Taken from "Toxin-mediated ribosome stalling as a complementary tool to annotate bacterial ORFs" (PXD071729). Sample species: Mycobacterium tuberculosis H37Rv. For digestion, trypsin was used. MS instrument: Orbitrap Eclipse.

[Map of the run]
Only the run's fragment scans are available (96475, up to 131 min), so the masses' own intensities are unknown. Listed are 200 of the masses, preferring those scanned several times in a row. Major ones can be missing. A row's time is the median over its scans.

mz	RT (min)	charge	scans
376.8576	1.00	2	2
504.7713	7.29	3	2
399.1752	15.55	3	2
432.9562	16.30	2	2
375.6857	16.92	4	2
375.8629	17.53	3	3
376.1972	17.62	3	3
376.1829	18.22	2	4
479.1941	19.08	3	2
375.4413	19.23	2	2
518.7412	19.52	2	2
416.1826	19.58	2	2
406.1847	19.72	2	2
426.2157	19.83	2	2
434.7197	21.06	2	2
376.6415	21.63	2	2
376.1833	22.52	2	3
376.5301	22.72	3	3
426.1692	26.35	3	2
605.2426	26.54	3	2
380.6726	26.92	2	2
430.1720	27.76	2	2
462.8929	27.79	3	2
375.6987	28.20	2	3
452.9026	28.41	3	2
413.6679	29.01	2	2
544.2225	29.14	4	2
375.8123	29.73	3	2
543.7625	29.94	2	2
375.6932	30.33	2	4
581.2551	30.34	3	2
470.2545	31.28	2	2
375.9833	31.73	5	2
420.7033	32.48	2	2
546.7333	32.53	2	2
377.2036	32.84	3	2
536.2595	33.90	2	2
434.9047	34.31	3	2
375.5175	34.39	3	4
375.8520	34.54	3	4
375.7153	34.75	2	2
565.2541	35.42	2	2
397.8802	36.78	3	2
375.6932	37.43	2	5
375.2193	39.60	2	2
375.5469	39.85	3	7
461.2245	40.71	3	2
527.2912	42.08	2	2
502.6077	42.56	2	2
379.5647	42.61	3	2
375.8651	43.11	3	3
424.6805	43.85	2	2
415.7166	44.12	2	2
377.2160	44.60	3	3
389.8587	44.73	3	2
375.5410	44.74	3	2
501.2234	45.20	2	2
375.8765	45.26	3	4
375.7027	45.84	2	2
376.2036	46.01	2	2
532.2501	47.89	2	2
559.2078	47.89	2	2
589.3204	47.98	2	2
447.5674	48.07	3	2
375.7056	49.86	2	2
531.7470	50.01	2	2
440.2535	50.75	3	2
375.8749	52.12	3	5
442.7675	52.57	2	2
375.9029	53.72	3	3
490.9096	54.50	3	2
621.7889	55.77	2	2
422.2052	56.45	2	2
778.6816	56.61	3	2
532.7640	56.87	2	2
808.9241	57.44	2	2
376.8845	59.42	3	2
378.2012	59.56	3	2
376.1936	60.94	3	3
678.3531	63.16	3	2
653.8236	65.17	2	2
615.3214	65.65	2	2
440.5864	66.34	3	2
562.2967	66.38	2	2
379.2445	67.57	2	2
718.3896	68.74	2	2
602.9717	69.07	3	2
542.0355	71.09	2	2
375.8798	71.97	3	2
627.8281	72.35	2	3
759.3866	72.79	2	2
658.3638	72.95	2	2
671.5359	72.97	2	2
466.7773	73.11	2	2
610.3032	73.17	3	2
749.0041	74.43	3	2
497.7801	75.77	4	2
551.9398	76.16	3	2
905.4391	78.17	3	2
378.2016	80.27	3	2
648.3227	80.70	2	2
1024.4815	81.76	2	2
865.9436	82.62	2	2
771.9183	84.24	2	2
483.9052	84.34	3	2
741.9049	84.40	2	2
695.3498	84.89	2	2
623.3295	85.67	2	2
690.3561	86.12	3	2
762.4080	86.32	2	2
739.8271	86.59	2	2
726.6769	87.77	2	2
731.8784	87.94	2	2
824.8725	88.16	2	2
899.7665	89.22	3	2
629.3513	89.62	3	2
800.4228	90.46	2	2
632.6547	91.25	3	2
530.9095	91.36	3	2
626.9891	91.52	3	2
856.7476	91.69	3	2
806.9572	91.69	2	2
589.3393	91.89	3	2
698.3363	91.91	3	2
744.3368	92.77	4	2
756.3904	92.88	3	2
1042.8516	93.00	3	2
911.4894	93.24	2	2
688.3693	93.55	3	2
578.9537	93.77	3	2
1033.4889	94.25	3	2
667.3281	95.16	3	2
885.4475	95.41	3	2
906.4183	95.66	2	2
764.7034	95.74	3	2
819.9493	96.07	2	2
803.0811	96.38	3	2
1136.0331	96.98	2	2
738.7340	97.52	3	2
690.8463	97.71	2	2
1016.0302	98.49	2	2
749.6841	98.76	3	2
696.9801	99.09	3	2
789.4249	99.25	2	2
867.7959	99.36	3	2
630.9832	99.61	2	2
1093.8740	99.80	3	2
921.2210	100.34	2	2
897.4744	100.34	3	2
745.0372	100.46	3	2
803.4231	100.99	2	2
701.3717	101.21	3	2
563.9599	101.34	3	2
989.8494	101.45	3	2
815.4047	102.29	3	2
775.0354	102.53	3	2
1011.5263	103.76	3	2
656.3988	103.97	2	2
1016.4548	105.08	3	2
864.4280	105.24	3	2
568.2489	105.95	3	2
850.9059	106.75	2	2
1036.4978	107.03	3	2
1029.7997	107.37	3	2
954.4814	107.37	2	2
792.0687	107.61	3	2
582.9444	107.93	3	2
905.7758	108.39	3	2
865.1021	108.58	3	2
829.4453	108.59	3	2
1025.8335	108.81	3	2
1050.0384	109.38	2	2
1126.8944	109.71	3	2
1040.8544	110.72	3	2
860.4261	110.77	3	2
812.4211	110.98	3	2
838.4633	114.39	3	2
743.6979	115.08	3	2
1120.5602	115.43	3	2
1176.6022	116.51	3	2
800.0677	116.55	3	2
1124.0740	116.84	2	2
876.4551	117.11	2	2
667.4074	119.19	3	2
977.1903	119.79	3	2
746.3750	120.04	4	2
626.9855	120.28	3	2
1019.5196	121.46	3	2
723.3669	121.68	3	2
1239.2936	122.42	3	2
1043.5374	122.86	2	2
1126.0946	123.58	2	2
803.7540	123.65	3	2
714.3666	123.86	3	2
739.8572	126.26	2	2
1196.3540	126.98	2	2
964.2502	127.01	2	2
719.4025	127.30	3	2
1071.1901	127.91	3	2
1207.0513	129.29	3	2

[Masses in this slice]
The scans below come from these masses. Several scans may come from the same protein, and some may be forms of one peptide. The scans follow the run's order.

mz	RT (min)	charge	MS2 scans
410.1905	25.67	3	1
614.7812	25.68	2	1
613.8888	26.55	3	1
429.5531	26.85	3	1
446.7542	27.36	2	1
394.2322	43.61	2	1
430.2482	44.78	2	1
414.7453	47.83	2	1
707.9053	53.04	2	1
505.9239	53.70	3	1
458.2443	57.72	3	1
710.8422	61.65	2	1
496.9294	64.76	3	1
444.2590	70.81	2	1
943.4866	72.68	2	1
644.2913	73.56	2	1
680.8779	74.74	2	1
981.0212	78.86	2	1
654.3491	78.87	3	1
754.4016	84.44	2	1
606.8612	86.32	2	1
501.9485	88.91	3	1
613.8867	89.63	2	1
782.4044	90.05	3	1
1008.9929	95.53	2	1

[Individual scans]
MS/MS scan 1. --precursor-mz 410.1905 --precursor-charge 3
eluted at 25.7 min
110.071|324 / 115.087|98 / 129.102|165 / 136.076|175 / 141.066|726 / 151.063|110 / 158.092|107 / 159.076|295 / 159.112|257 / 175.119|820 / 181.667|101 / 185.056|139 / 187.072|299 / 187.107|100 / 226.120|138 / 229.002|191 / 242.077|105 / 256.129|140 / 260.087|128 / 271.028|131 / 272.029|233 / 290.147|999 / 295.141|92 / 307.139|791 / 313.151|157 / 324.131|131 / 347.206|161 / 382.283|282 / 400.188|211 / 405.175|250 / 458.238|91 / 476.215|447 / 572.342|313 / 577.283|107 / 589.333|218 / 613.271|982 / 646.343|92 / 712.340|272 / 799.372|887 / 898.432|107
What each peak is: y1+ = 175.12; y2+ = 290.15; y3+ = 405.18; y4+ = 476.22; y5+ = 613.27; y5++ = 307.14; y6+ = 712.34; y7+ = 799.37; y7++ = 400.19; y8+ = 898.43; b2+ = 187.07; y1-NH3+ = 158.09; a2+ = 159.08; internal SV-CO = 159.11; internal SV = 187.11; internal DGS-H2O = 242.08; internal DGS = 260.09; internal HAD = 324.13; immonium H = 110.07
Best match: ADGSVSVHADDR
Reliability: very high, 99%
From: Endonuclease NucS (nucS, P9WIY5)

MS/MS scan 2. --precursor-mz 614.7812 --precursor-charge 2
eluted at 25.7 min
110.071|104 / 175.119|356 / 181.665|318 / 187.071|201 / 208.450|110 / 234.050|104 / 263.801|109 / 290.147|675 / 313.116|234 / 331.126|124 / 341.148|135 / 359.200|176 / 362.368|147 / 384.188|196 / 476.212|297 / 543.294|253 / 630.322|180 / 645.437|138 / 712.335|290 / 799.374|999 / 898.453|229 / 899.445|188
The same neutral mass as scan 1, at another charge and at about the same time. Recurring here: scan 1's b2+, y1+, y2+, y4+, y6+, y7+ and y8+.
What each peak is: y1+ = 175.12; y2+ = 290.15; y4+ = 476.21; y6+ = 712.34; y7+ = 799.37; y8+ = 898.45; b2+ = 187.07; b4+ = 331.13; b4-H2O+ = 313.12; immonium H = 110.07
Best match: ADGSVSVHADDR
Reliability: very high, 99%
From: Endonuclease NucS (nucS, P9WIY5)

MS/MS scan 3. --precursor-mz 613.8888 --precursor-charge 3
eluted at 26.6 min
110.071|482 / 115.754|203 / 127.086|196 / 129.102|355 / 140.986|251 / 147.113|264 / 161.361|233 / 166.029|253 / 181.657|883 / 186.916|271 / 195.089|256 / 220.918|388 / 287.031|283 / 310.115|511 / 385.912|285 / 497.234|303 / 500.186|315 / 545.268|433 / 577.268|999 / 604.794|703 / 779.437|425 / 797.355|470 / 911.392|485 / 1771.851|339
What each peak is: none
Best match: unknown

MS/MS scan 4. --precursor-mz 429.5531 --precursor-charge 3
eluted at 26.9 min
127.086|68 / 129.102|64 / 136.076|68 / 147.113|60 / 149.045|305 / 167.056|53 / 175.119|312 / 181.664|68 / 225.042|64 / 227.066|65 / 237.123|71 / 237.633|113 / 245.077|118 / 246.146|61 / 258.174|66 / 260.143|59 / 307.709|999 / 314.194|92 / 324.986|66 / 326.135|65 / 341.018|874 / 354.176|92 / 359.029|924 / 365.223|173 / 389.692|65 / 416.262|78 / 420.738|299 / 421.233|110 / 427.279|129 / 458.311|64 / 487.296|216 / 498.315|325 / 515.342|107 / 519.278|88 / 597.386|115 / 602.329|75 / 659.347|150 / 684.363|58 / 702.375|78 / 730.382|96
What each peak is: y1+ = 147.11; b4+ = 519.28; b4++ = 260.14; b6++ = 354.18; b7++ = 389.69; y1-H2O+ = 129.10; immonium Y = 136.08
Best match: QRPHMGAYGAAK
Reliability: high, 90%
From: Probable oxidoreductase (Rv0765c, I6WZD9)
Further peaks fit a co-eluting peptide: GAAGDAAIGR (2+), giving y1+ = 175.12; y4+ = 416.26; y5+ = 487.30; y6+ = 602.33; y7+ = 659.35; y8+ = 730.38

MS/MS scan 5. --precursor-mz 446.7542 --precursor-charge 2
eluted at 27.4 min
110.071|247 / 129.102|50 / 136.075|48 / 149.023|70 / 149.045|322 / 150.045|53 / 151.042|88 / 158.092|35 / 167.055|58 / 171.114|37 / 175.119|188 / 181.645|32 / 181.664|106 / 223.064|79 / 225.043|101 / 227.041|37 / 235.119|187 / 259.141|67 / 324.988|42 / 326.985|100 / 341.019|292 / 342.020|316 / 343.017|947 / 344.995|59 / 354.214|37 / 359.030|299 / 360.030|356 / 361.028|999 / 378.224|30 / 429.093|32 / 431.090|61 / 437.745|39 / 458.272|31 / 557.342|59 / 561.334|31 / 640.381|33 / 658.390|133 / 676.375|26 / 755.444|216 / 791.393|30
What each peak is: y1+ = 175.12; y4+ = 458.27; y5+ = 557.34; y6+ = 658.39; y7+ = 755.44; y7++ = 378.22; b2+ = 235.12; y1-NH3+ = 158.09; y3-NH3+ = 354.21; y6-H2O+ = 640.38; p-H2O++ = 437.75; immonium H = 110.07
Best match: HPTVSPVR
Reliability: very high, 99%
From: Cell division protein ZapE (Rv2670c, I6Y1G3)

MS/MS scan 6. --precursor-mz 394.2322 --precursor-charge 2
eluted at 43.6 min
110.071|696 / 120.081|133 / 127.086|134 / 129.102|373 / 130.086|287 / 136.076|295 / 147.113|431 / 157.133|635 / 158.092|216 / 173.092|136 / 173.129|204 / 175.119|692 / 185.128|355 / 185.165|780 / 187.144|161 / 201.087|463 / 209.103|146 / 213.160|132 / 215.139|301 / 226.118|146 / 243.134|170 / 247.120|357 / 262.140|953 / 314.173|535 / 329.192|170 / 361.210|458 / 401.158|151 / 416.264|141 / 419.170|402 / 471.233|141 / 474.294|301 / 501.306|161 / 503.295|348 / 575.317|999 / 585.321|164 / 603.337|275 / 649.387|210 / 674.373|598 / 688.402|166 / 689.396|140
What each peak is: y1+ = 147.11; y2+ = 262.14; y3+ = 361.21; y4+ = 474.29; y5+ = 603.34; y6+ = 674.37; b2+ = 185.13; b3+ = 314.17; y1-H2O+ = 129.10; y1-NH3+ = 130.09; y5-H2O+ = 585.32; a2+ = 157.13
Best match: LAELVDK
Reliability: very high, 99%
From: Probable oxidoreductase (Rv0765c, I6WZD9)

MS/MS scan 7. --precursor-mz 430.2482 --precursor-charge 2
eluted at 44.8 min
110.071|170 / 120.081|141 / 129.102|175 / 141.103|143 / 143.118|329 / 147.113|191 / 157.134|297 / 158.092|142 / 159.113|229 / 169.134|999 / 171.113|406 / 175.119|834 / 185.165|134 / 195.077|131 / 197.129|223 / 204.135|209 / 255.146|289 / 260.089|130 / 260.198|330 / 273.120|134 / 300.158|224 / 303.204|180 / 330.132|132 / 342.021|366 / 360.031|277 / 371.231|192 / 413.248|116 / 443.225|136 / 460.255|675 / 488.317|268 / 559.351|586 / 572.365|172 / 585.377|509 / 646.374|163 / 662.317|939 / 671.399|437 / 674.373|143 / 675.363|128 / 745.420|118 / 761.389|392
What each peak is: y1+ = 147.11; y2+ = 260.20; y4+ = 488.32; y5+ = 559.35; y1-H2O+ = 129.10; y3-H2O+ = 371.23
Best match: GGSVAVEIK
Reliability: high, 90%
From: Endonuclease NucS (nucS, P9WIY5)

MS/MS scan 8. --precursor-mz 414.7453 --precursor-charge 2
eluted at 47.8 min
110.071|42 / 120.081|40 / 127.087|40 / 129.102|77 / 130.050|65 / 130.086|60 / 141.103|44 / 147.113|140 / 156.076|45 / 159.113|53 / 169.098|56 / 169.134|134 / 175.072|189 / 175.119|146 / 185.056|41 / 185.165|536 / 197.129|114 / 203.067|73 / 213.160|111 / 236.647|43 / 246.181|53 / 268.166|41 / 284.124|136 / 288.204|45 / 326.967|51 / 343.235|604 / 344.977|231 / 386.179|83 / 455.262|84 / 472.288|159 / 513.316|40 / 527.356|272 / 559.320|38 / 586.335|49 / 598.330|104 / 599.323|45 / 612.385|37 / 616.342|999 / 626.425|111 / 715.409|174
What each peak is: y1+ = 147.11; y2+ = 246.18; y3+ = 343.24; y5+ = 527.36; y6+ = 626.43; b2+ = 203.07; y1-H2O+ = 129.10; y1-NH3+ = 130.09; b2-H2O+ = 185.06; b3-H2O+ = 284.12; a2+ = 175.07; internal APV = 268.17
Best match: DSVLAPVK
Reliability: very high, 99%
From: Endonuclease NucS (nucS, P9WIY5)
Further peaks fit a co-eluting peptide: LVGSPLSR (2+), giving y1+ = 175.12; b2+ = 213.16; y4+ = 472.29; y5+ = 559.32; y6+ = 616.34; y7+ = 715.41

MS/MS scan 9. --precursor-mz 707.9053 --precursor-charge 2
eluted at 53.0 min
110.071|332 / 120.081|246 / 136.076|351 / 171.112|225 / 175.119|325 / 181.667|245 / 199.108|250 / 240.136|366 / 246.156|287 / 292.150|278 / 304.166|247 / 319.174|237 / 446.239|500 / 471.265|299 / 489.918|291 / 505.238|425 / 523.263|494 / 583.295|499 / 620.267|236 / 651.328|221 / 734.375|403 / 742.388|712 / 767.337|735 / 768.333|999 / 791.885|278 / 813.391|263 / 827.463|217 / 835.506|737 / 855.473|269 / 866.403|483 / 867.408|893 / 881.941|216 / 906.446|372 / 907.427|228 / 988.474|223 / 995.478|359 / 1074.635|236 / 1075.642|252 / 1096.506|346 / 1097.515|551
What each peak is: y1+ = 175.12; y2+ = 246.16; y4+ = 471.27; b3+ = 304.17; b5+ = 446.24; immonium F = 120.08
Best match: GVFAAQQIKPQAR selected as M+1
Reliability: low, 45%
Other candidates: another sequence or form [low, 55%]
From: Endonuclease NucS (nucS, P9WIY5), if the peptide is right

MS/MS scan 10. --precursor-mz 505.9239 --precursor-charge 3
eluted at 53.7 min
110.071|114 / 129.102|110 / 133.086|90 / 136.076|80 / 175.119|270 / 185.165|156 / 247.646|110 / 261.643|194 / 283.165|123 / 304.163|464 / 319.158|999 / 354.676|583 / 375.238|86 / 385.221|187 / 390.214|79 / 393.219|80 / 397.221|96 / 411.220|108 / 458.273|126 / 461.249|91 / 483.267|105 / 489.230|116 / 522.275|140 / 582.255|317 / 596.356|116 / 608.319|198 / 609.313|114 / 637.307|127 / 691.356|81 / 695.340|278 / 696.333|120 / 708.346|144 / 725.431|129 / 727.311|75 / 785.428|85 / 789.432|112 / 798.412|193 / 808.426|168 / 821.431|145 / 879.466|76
What each peak is: y1+ = 175.12; y2+ = 304.16; y4+ = 582.26; y5+ = 695.34; y6+ = 808.43; y7+ = 879.47; b3+ = 385.22; b4+ = 522.28; b4++ = 261.64; b5+ = 637.31; b5++ = 319.16; b6+ = 708.35; b6++ = 354.68; b7+ = 821.43; b7++ = 411.22; y8-NH3++ = 489.23; a5+ = 609.31; immonium H = 110.07; immonium Y = 136.08
Best match: RLDHDALLYDER
Reliability: very high, 99%
From: Antitoxin VapB28 (vapB28, P9WJ39)

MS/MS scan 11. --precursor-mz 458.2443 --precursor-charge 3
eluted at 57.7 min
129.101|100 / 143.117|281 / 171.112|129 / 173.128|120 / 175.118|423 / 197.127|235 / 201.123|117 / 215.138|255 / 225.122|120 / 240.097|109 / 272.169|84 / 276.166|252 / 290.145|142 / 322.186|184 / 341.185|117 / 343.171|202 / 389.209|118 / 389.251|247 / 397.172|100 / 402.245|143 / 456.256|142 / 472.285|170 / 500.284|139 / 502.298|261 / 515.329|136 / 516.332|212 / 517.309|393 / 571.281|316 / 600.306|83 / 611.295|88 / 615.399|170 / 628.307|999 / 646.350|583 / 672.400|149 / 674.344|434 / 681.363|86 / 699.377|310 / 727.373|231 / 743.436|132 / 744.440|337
What each peak is: y1+ = 175.12; y2+ = 276.17; y3+ = 389.25; y4+ = 517.31; y5+ = 646.35; b3+ = 343.17; b4+ = 456.26; b5+ = 571.28; b6+ = 628.31; b7+ = 727.37; y4-NH3+ = 500.28; a6+ = 600.31; a7+ = 699.38; internal LT-H2O = 197.13; internal LT = 215.14
Best match: RGEIDGVEQLTR
Reliability: very high, 99%
From: Endonuclease NucS (nucS, P9WIY5)

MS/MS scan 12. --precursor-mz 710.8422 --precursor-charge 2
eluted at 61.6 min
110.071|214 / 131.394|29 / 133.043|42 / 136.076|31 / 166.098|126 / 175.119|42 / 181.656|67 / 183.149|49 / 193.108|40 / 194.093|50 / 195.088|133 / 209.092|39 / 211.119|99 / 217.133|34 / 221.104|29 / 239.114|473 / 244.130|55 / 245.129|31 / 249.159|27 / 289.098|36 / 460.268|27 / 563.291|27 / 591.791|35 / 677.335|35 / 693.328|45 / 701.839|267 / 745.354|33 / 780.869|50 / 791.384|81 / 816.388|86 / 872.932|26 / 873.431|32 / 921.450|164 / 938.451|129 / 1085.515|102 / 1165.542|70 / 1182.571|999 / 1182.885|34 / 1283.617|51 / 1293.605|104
What each peak is: none
Best match: no confident match

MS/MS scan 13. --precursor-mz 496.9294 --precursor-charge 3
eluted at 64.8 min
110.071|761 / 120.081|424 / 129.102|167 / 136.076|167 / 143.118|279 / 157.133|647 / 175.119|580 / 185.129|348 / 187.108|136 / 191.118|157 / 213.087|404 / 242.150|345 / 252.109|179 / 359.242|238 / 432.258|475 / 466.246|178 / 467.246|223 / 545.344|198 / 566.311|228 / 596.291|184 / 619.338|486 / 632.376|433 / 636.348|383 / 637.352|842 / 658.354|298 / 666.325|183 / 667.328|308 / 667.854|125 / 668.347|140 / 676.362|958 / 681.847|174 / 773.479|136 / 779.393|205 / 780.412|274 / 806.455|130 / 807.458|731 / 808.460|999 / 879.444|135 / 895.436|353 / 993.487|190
What each peak is: y1+ = 175.12; y3+ = 359.24; y6+ = 658.35; y10++ = 619.34; y11++ = 676.36; b2+ = 252.11; y11-NH3++ = 667.85; immonium H = 110.07; immonium F = 120.08; immonium Y = 136.08
Best match: HNYFLRPSDLAR
Reliability: high, 90%
From: Probable oxidoreductase (Rv0765c, I6WZD9)

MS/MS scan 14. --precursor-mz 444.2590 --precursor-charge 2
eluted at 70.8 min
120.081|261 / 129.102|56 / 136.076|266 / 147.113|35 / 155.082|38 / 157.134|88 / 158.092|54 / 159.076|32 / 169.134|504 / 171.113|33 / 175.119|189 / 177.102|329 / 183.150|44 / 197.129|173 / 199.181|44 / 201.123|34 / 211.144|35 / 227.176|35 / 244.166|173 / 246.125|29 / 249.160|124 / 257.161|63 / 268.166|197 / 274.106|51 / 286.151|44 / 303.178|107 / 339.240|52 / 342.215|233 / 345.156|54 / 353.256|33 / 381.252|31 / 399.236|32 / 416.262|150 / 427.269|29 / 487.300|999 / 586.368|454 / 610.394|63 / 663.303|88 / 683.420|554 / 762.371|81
What each peak is: y1+ = 175.12; y3+ = 303.18; y4+ = 416.26; y5+ = 487.30; y6+ = 586.37; y7+ = 683.42; y7++ = 342.22; y1-NH3+ = 158.09; y3-NH3+ = 286.15; y4-NH3+ = 399.24; a2+ = 177.10; internal PV-CO = 169.13; internal VA = 171.11; internal PV = 197.13; internal PVA = 268.17; internal PVAL = 381.25; immonium F = 120.08
Best match: GFPVALGAR
Reliability: very high, 99%
From: Probable oxidoreductase (Rv0765c, I6WZD9)

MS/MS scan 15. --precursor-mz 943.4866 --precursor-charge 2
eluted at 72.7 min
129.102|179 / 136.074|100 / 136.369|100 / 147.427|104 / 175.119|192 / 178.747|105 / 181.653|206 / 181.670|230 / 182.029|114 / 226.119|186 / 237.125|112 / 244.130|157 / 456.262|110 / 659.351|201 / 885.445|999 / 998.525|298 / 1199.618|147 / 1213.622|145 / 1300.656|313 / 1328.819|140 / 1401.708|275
What each peak is: y1+ = 175.12; y6+ = 659.35; y8+ = 885.45; y9+ = 998.53; y11+ = 1213.62; y12+ = 1300.66; y13+ = 1401.71; b3+ = 244.13; b3-H2O+ = 226.12; a2+ = 129.10
Best match: GVSVAATSNTLPEQLGEGR
Reliability: high, 90%
From: Cell division protein ZapE (Rv2670c, I6Y1G3)

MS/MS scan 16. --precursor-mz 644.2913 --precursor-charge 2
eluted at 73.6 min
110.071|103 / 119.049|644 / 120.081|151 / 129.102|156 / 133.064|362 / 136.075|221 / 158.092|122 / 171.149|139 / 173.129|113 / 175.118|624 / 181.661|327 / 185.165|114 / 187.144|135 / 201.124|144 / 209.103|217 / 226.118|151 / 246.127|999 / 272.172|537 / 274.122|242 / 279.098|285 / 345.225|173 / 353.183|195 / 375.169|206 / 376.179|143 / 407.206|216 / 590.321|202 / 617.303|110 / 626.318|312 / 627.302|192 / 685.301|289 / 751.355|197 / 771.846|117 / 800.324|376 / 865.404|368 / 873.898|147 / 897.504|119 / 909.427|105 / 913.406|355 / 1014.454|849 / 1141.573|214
What each peak is: y1+ = 175.12; y3+ = 407.21; y5+ = 685.30; y6+ = 800.32; y7+ = 913.41; y8+ = 1014.45; b2+ = 274.12; b3+ = 375.17; y1-NH3+ = 158.09; a2+ = 246.13; internal DY = 279.10; immonium Y = 136.08
Best match: C[+57.0215]LTLDYDTMR
Reliability: very high, 99%
From: Endonuclease NucS (nucS, P9WIY5)

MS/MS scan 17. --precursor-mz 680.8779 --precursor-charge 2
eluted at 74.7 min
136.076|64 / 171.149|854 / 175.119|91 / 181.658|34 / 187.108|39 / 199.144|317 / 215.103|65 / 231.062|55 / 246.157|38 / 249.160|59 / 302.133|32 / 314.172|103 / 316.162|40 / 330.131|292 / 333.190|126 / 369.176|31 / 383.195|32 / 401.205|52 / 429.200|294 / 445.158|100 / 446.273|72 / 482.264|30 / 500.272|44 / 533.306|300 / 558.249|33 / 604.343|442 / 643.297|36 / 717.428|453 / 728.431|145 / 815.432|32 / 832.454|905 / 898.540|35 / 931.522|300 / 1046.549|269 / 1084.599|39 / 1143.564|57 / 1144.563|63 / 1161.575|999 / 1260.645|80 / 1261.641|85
What each peak is: y8+ = 728.43; y10+ = 898.54; y12+ = 1084.60; a2+ = 249.16; immonium Y = 136.08
Best match: LYDAGIPVVASGAK
Reliability: low, 60%
Other candidates: another sequence or form [low, 40%]
From: Cell division protein ZapE (Rv2670c, I6Y1G3), if the peptide is right
Further peaks fit a co-eluting peptide: VVDDVDLASISAR (2+), giving y1+ = 175.12; b2+ = 199.14; y2+ = 246.16; b3+ = 314.17; y3+ = 333.19; b4+ = 429.20; y4+ = 446.27; y5+ = 533.31; y6+ = 604.34; b6+ = 643.30; y7+ = 717.43; y8+ = 832.45; y9+ = 931.52; y10+ = 1046.55; y11+ = 1161.58; y12+ = 1260.65

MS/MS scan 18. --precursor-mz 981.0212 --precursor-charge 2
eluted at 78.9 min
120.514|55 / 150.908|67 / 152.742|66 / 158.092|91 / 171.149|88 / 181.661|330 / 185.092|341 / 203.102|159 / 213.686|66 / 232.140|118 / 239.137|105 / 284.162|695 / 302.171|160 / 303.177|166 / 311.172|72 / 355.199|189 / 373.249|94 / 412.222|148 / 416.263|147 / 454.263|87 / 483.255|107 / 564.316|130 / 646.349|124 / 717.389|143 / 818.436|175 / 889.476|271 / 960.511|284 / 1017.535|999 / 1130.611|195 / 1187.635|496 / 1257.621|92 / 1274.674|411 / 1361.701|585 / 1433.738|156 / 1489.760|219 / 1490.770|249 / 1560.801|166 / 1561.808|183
What each peak is: y2+ = 232.14; y3+ = 303.18; y4+ = 416.26; y6+ = 646.35; y7+ = 717.39; y8+ = 818.44; y9+ = 889.48; y10+ = 960.51; y11+ = 1017.54; y12+ = 1130.61; y13+ = 1187.64; y14+ = 1274.67; y15+ = 1361.70; y17+ = 1489.76; y18+ = 1560.80; b2+ = 203.10; b3+ = 302.17; y1-NH3+ = 158.09; b2-H2O+ = 185.09; b3-H2O+ = 284.16; b5-H2O+ = 454.26; y17+ isotope = 1490.77; y18+ isotope = 1561.81
Best match: TTVVAGASSGIGAATATELAGR
Reliability: very high, 99%
From: Probable oxidoreductase (Rv0765c, I6WZD9)

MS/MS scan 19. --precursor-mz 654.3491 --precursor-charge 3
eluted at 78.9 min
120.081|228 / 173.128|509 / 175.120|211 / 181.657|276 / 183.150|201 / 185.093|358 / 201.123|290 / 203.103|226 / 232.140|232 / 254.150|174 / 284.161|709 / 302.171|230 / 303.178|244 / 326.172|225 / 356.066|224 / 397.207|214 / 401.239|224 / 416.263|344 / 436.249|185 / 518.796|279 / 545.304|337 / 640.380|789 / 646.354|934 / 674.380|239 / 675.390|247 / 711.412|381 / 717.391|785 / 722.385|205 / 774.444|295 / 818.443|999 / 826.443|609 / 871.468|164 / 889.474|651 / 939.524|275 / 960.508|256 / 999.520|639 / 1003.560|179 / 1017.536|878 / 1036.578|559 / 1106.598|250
The same neutral mass as scan 18, at another charge and at about the same time. Shared peaks include that scan's y3+, y4+, y6+, y7+, y8+, y9+, y10+ and y11+.
What each peak is: y1+ = 175.12; y2+ = 232.14; y3+ = 303.18; y4+ = 416.26; y5+ = 545.30; y6+ = 646.35; y7+ = 717.39; y8+ = 818.44; y9+ = 889.47; y10+ = 960.51; y11+ = 1017.54; b2+ = 203.10; b3+ = 302.17; b4+ = 401.24; y9-H2O+ = 871.47; y11-H2O+ = 999.52; b2-H2O+ = 185.09; b3-H2O+ = 284.16; internal TV-CO = 173.13; internal TV = 201.12
Best match: TTVVAGASSGIGAATATELAGR
Reliability: very high, 99%
From: Probable oxidoreductase (Rv0765c, I6WZD9)

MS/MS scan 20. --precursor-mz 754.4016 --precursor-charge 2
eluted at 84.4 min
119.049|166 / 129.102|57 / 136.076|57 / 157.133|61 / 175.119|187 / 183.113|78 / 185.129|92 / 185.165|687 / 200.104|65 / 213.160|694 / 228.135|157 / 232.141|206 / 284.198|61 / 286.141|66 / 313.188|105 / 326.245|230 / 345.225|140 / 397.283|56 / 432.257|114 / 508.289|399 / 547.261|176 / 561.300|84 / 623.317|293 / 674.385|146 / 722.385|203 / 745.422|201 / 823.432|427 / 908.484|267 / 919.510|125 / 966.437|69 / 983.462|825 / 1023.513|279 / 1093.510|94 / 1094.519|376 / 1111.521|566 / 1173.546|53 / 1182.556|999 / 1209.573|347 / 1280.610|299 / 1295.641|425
What each peak is: y1+ = 175.12; y2+ = 232.14; y3+ = 345.23; y4+ = 508.29; y5+ = 623.32; y6+ = 722.39; y7+ = 823.43; y8+ = 983.46; y9+ = 1111.52; y10+ = 1182.56; y11+ = 1295.64; b2+ = 213.16; b3+ = 326.25; b4+ = 397.28; y8-NH3+ = 966.44; y9-H2O+ = 1093.51; y9-H2O++ = 547.26; a2+ = 185.17; internal IA-CO = 157.13; internal IA = 185.13; internal AQ = 200.10; internal VIA = 284.20; internal IAQ = 313.19; immonium Y = 136.08
Best match: LVIAQC[+57.0215]TVDYIGR
Reliability: very high, 99%
From: Endonuclease NucS (nucS, P9WIY5)
Further peaks fit a co-eluting peptide: GAVADADYALESAVR (2+), giving b3+ = 228.14; y4+ = 432.26; y5+ = 561.30; y6+ = 674.39; y7+ = 745.42; y8+ = 908.48; y9+ = 1023.51; y11+ = 1209.57; y12+ = 1280.61

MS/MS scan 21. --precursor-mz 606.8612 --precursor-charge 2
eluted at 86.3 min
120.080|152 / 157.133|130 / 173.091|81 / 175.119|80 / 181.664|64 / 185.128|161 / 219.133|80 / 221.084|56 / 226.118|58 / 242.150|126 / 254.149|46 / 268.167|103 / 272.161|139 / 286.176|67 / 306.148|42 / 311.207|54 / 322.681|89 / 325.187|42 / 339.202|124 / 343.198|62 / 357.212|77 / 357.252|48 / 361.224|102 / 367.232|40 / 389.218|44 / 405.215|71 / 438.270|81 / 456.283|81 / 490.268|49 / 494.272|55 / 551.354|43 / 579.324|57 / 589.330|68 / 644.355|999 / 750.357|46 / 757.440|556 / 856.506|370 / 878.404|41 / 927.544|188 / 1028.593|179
What each peak is: y1+ = 175.12; y6+ = 644.36; y6++ = 322.68; y7+ = 757.44; y8+ = 856.51; y9+ = 927.54; y10+ = 1028.59; b2+ = 185.13; b3+ = 286.18; b4+ = 357.21; b5+ = 456.28; b3-H2O+ = 268.17; b4-H2O+ = 339.20; b5-H2O+ = 438.27; b6-H2O+ = 551.35; a2+ = 157.13; internal AT = 173.09; internal TAV-H2O = 254.15; internal TAV = 272.16; internal ATAV = 343.20
Best match: LATAVLPAMVAR
Reliability: very high, 99%
From: Probable oxidoreductase (Rv0765c, I6WZD9)

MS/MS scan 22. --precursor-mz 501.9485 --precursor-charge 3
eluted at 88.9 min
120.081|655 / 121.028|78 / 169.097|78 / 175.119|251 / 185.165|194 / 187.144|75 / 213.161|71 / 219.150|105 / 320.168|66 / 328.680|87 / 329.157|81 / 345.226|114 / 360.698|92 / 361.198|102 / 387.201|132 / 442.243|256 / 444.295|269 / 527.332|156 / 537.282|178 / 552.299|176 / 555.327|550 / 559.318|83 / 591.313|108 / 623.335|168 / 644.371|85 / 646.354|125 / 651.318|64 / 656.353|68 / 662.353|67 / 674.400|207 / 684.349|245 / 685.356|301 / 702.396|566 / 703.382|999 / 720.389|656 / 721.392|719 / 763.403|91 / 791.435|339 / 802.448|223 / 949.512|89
What each peak is: y1+ = 175.12; y3+ = 345.23; y4+ = 444.30; y5+ = 559.32; y6+ = 646.35; y7+ = 703.38; y8+ = 802.45; y9+ = 949.51; b3+ = 329.16; b4+ = 442.24; b5+ = 555.33; b6+ = 702.40; b13-H2O++ = 656.35; a5+ = 527.33; a6+ = 674.40; immonium F = 120.08
Best match: RGDLIFVGSDVGLR
Reliability: very high, 99%
From: Probable oxidoreductase (Rv0765c, I6WZD9)
Further peaks fit a co-eluting peptide: VTHAQFVPAMFVR (3+), giving b5+ = 537.28; y4+ = 552.30; y5+ = 623.34; b6+ = 684.35; y6+ = 720.39

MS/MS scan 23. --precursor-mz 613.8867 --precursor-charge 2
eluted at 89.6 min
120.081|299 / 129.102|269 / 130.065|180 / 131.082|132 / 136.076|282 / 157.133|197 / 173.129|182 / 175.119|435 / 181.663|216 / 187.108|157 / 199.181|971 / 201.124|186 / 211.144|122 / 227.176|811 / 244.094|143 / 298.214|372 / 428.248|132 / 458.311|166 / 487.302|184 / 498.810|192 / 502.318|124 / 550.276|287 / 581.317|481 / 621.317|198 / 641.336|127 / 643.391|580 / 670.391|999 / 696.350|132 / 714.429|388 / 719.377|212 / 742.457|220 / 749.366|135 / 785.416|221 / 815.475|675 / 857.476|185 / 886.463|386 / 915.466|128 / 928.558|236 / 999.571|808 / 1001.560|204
What each peak is: y1+ = 175.12; y4+ = 487.30; y6+ = 643.39; y7+ = 714.43; y8+ = 815.48; y9+ = 928.56; b2+ = 227.18; b3+ = 298.21; a2+ = 199.18
Best match: LLALTAGVIQAR selected as M+1
Reliability: very high, 99%
From: Cell division protein ZapE (Rv2670c, I6Y1G3)

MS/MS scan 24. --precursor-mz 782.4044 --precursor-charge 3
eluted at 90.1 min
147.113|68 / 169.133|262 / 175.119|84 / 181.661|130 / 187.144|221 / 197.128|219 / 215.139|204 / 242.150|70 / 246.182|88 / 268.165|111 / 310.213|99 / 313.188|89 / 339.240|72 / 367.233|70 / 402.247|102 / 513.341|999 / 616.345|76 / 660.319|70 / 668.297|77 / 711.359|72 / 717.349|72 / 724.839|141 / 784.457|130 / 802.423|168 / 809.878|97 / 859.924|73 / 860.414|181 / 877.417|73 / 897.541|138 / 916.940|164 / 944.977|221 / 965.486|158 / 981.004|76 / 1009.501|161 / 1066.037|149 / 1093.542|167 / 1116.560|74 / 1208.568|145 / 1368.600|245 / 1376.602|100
What each peak is: y1+ = 147.11; y2+ = 246.18; y5+ = 513.34; y8+ = 784.46; y9+ = 897.54; y16++ = 859.92; y18++ = 944.98; y19++ = 1009.50; y20++ = 1066.04; y21++ = 1116.56; b2+ = 215.14; b12++ = 660.32; b13++ = 724.84; b17++ = 916.94; b2-H2O+ = 197.13; b3-H2O+ = 310.21; a2+ = 187.14; internal PGL = 268.17; internal PGLV = 367.23
Best match: ITIEGIEHDSSHELGVDPGLVK
Reliability: very high, 99%
From: Endonuclease NucS (nucS, P9WIY5)

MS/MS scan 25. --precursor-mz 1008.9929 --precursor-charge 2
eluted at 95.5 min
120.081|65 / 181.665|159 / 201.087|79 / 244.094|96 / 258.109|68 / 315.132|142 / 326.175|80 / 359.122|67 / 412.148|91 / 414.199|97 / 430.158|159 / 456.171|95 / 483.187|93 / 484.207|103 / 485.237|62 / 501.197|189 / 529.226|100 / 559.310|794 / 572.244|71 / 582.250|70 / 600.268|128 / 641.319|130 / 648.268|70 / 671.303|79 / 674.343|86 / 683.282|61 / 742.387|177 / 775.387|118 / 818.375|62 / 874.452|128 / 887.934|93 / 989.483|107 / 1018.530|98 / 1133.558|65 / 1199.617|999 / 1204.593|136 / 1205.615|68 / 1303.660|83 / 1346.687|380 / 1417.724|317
What each peak is: y5+ = 559.31; y6+ = 674.34; y7+ = 775.39; y8+ = 874.45; y9+ = 989.48; y11+ = 1199.62; y12+ = 1346.69; y13+ = 1417.72; b3+ = 244.09; b5+ = 430.16; b6+ = 501.20; b7+ = 600.27; b8+ = 671.30; b9+ = 818.38; b5-H2O+ = 412.15; b6-H2O+ = 483.19; b7-H2O+ = 582.25; internal EA = 201.09; internal GEA = 258.11; internal GGEA = 315.13; internal PLD = 326.18; internal DGGE = 359.12; internal PLDVTD = 641.32; immonium F = 120.08
Best match: ADGGEAVAFPLDVTDPESVK
Reliability: very high, 99%
From: Probable oxidoreductase (Rv0765c, I6WZD9)

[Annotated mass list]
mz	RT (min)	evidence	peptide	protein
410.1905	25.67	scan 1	ADGSVSVHADDR	nucS
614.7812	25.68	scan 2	ADGSVSVHADDR	nucS
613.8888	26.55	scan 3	unassigned	-
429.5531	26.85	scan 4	QRPHMGAYGAAK	Probable oxidoreductase (I6WZD9)
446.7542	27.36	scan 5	HPTVSPVR	Cell division protein ZapE (I6Y1G3)
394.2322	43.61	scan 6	LAELVDK	Probable oxidoreductase (I6WZD9)
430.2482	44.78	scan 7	GGSVAVEIK	nucS
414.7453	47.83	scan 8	DSVLAPVK	nucS
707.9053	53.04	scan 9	GVFAAQQIKPQAR selected as M+1 (only a guess)	nucS, if the peptide is right
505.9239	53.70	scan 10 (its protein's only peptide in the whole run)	RLDHDALLYDER	vapB28 (rests on one peptide)
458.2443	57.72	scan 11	RGEIDGVEQLTR	nucS
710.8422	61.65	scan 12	unassigned	-
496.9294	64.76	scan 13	HNYFLRPSDLAR	Probable oxidoreductase (I6WZD9)
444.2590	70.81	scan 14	GFPVALGAR	Probable oxidoreductase (I6WZD9)
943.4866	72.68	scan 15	GVSVAATSNTLPEQLGEGR	Cell division protein ZapE (I6Y1G3)
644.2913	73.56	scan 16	C[+57.0215]LTLDYDTMR	nucS
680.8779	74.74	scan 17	LYDAGIPVVASGAK (uncertain)	Cell division protein ZapE (I6Y1G3), if the peptide is right
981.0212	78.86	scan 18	TTVVAGASSGIGAATATELAGR	Probable oxidoreductase (I6WZD9)
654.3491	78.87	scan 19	TTVVAGASSGIGAATATELAGR	Probable oxidoreductase (I6WZD9)
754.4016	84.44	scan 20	LVIAQC[+57.0215]TVDYIGR	nucS
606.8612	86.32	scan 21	LATAVLPAMVAR	Probable oxidoreductase (I6WZD9)
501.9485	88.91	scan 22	RGDLIFVGSDVGLR	Probable oxidoreductase (I6WZD9)
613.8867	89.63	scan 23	LLALTAGVIQAR selected as M+1	Cell division protein ZapE (I6Y1G3)
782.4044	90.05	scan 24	ITIEGIEHDSSHELGVDPGLVK	nucS
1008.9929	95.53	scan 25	ADGGEAVAFPLDVTDPESVK	Probable oxidoreductase (I6WZD9)

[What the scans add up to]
- Scans 1, 2, 7, 8, 11, 16, 20 and 24: 7 peptides of Endonuclease NucS (nucS, P9WIY5). These scans cover residues 6-18, 34-45, 82-103, 148-156, 158-169, 177-184 and 207-216 of its 226 residues. Scan 9 may belong here too.
- Scans 4, 6, 13, 14, 18, 19, 21, 22 and 25: 8 peptides of Probable oxidoreductase (Rv0765c, I6WZD9). These scans cover residues 12-42, 47-53, 56-75, 125-136, 138-163 and 220-231 of its 275 residues.
- Scans 5, 15 and 23: 3 peptides of Cell division protein ZapE (Rv2670c, I6Y1G3). These scans cover residues 31-38, 192-210 and 356-367 of its 369 residues. Scan 17 may belong here too.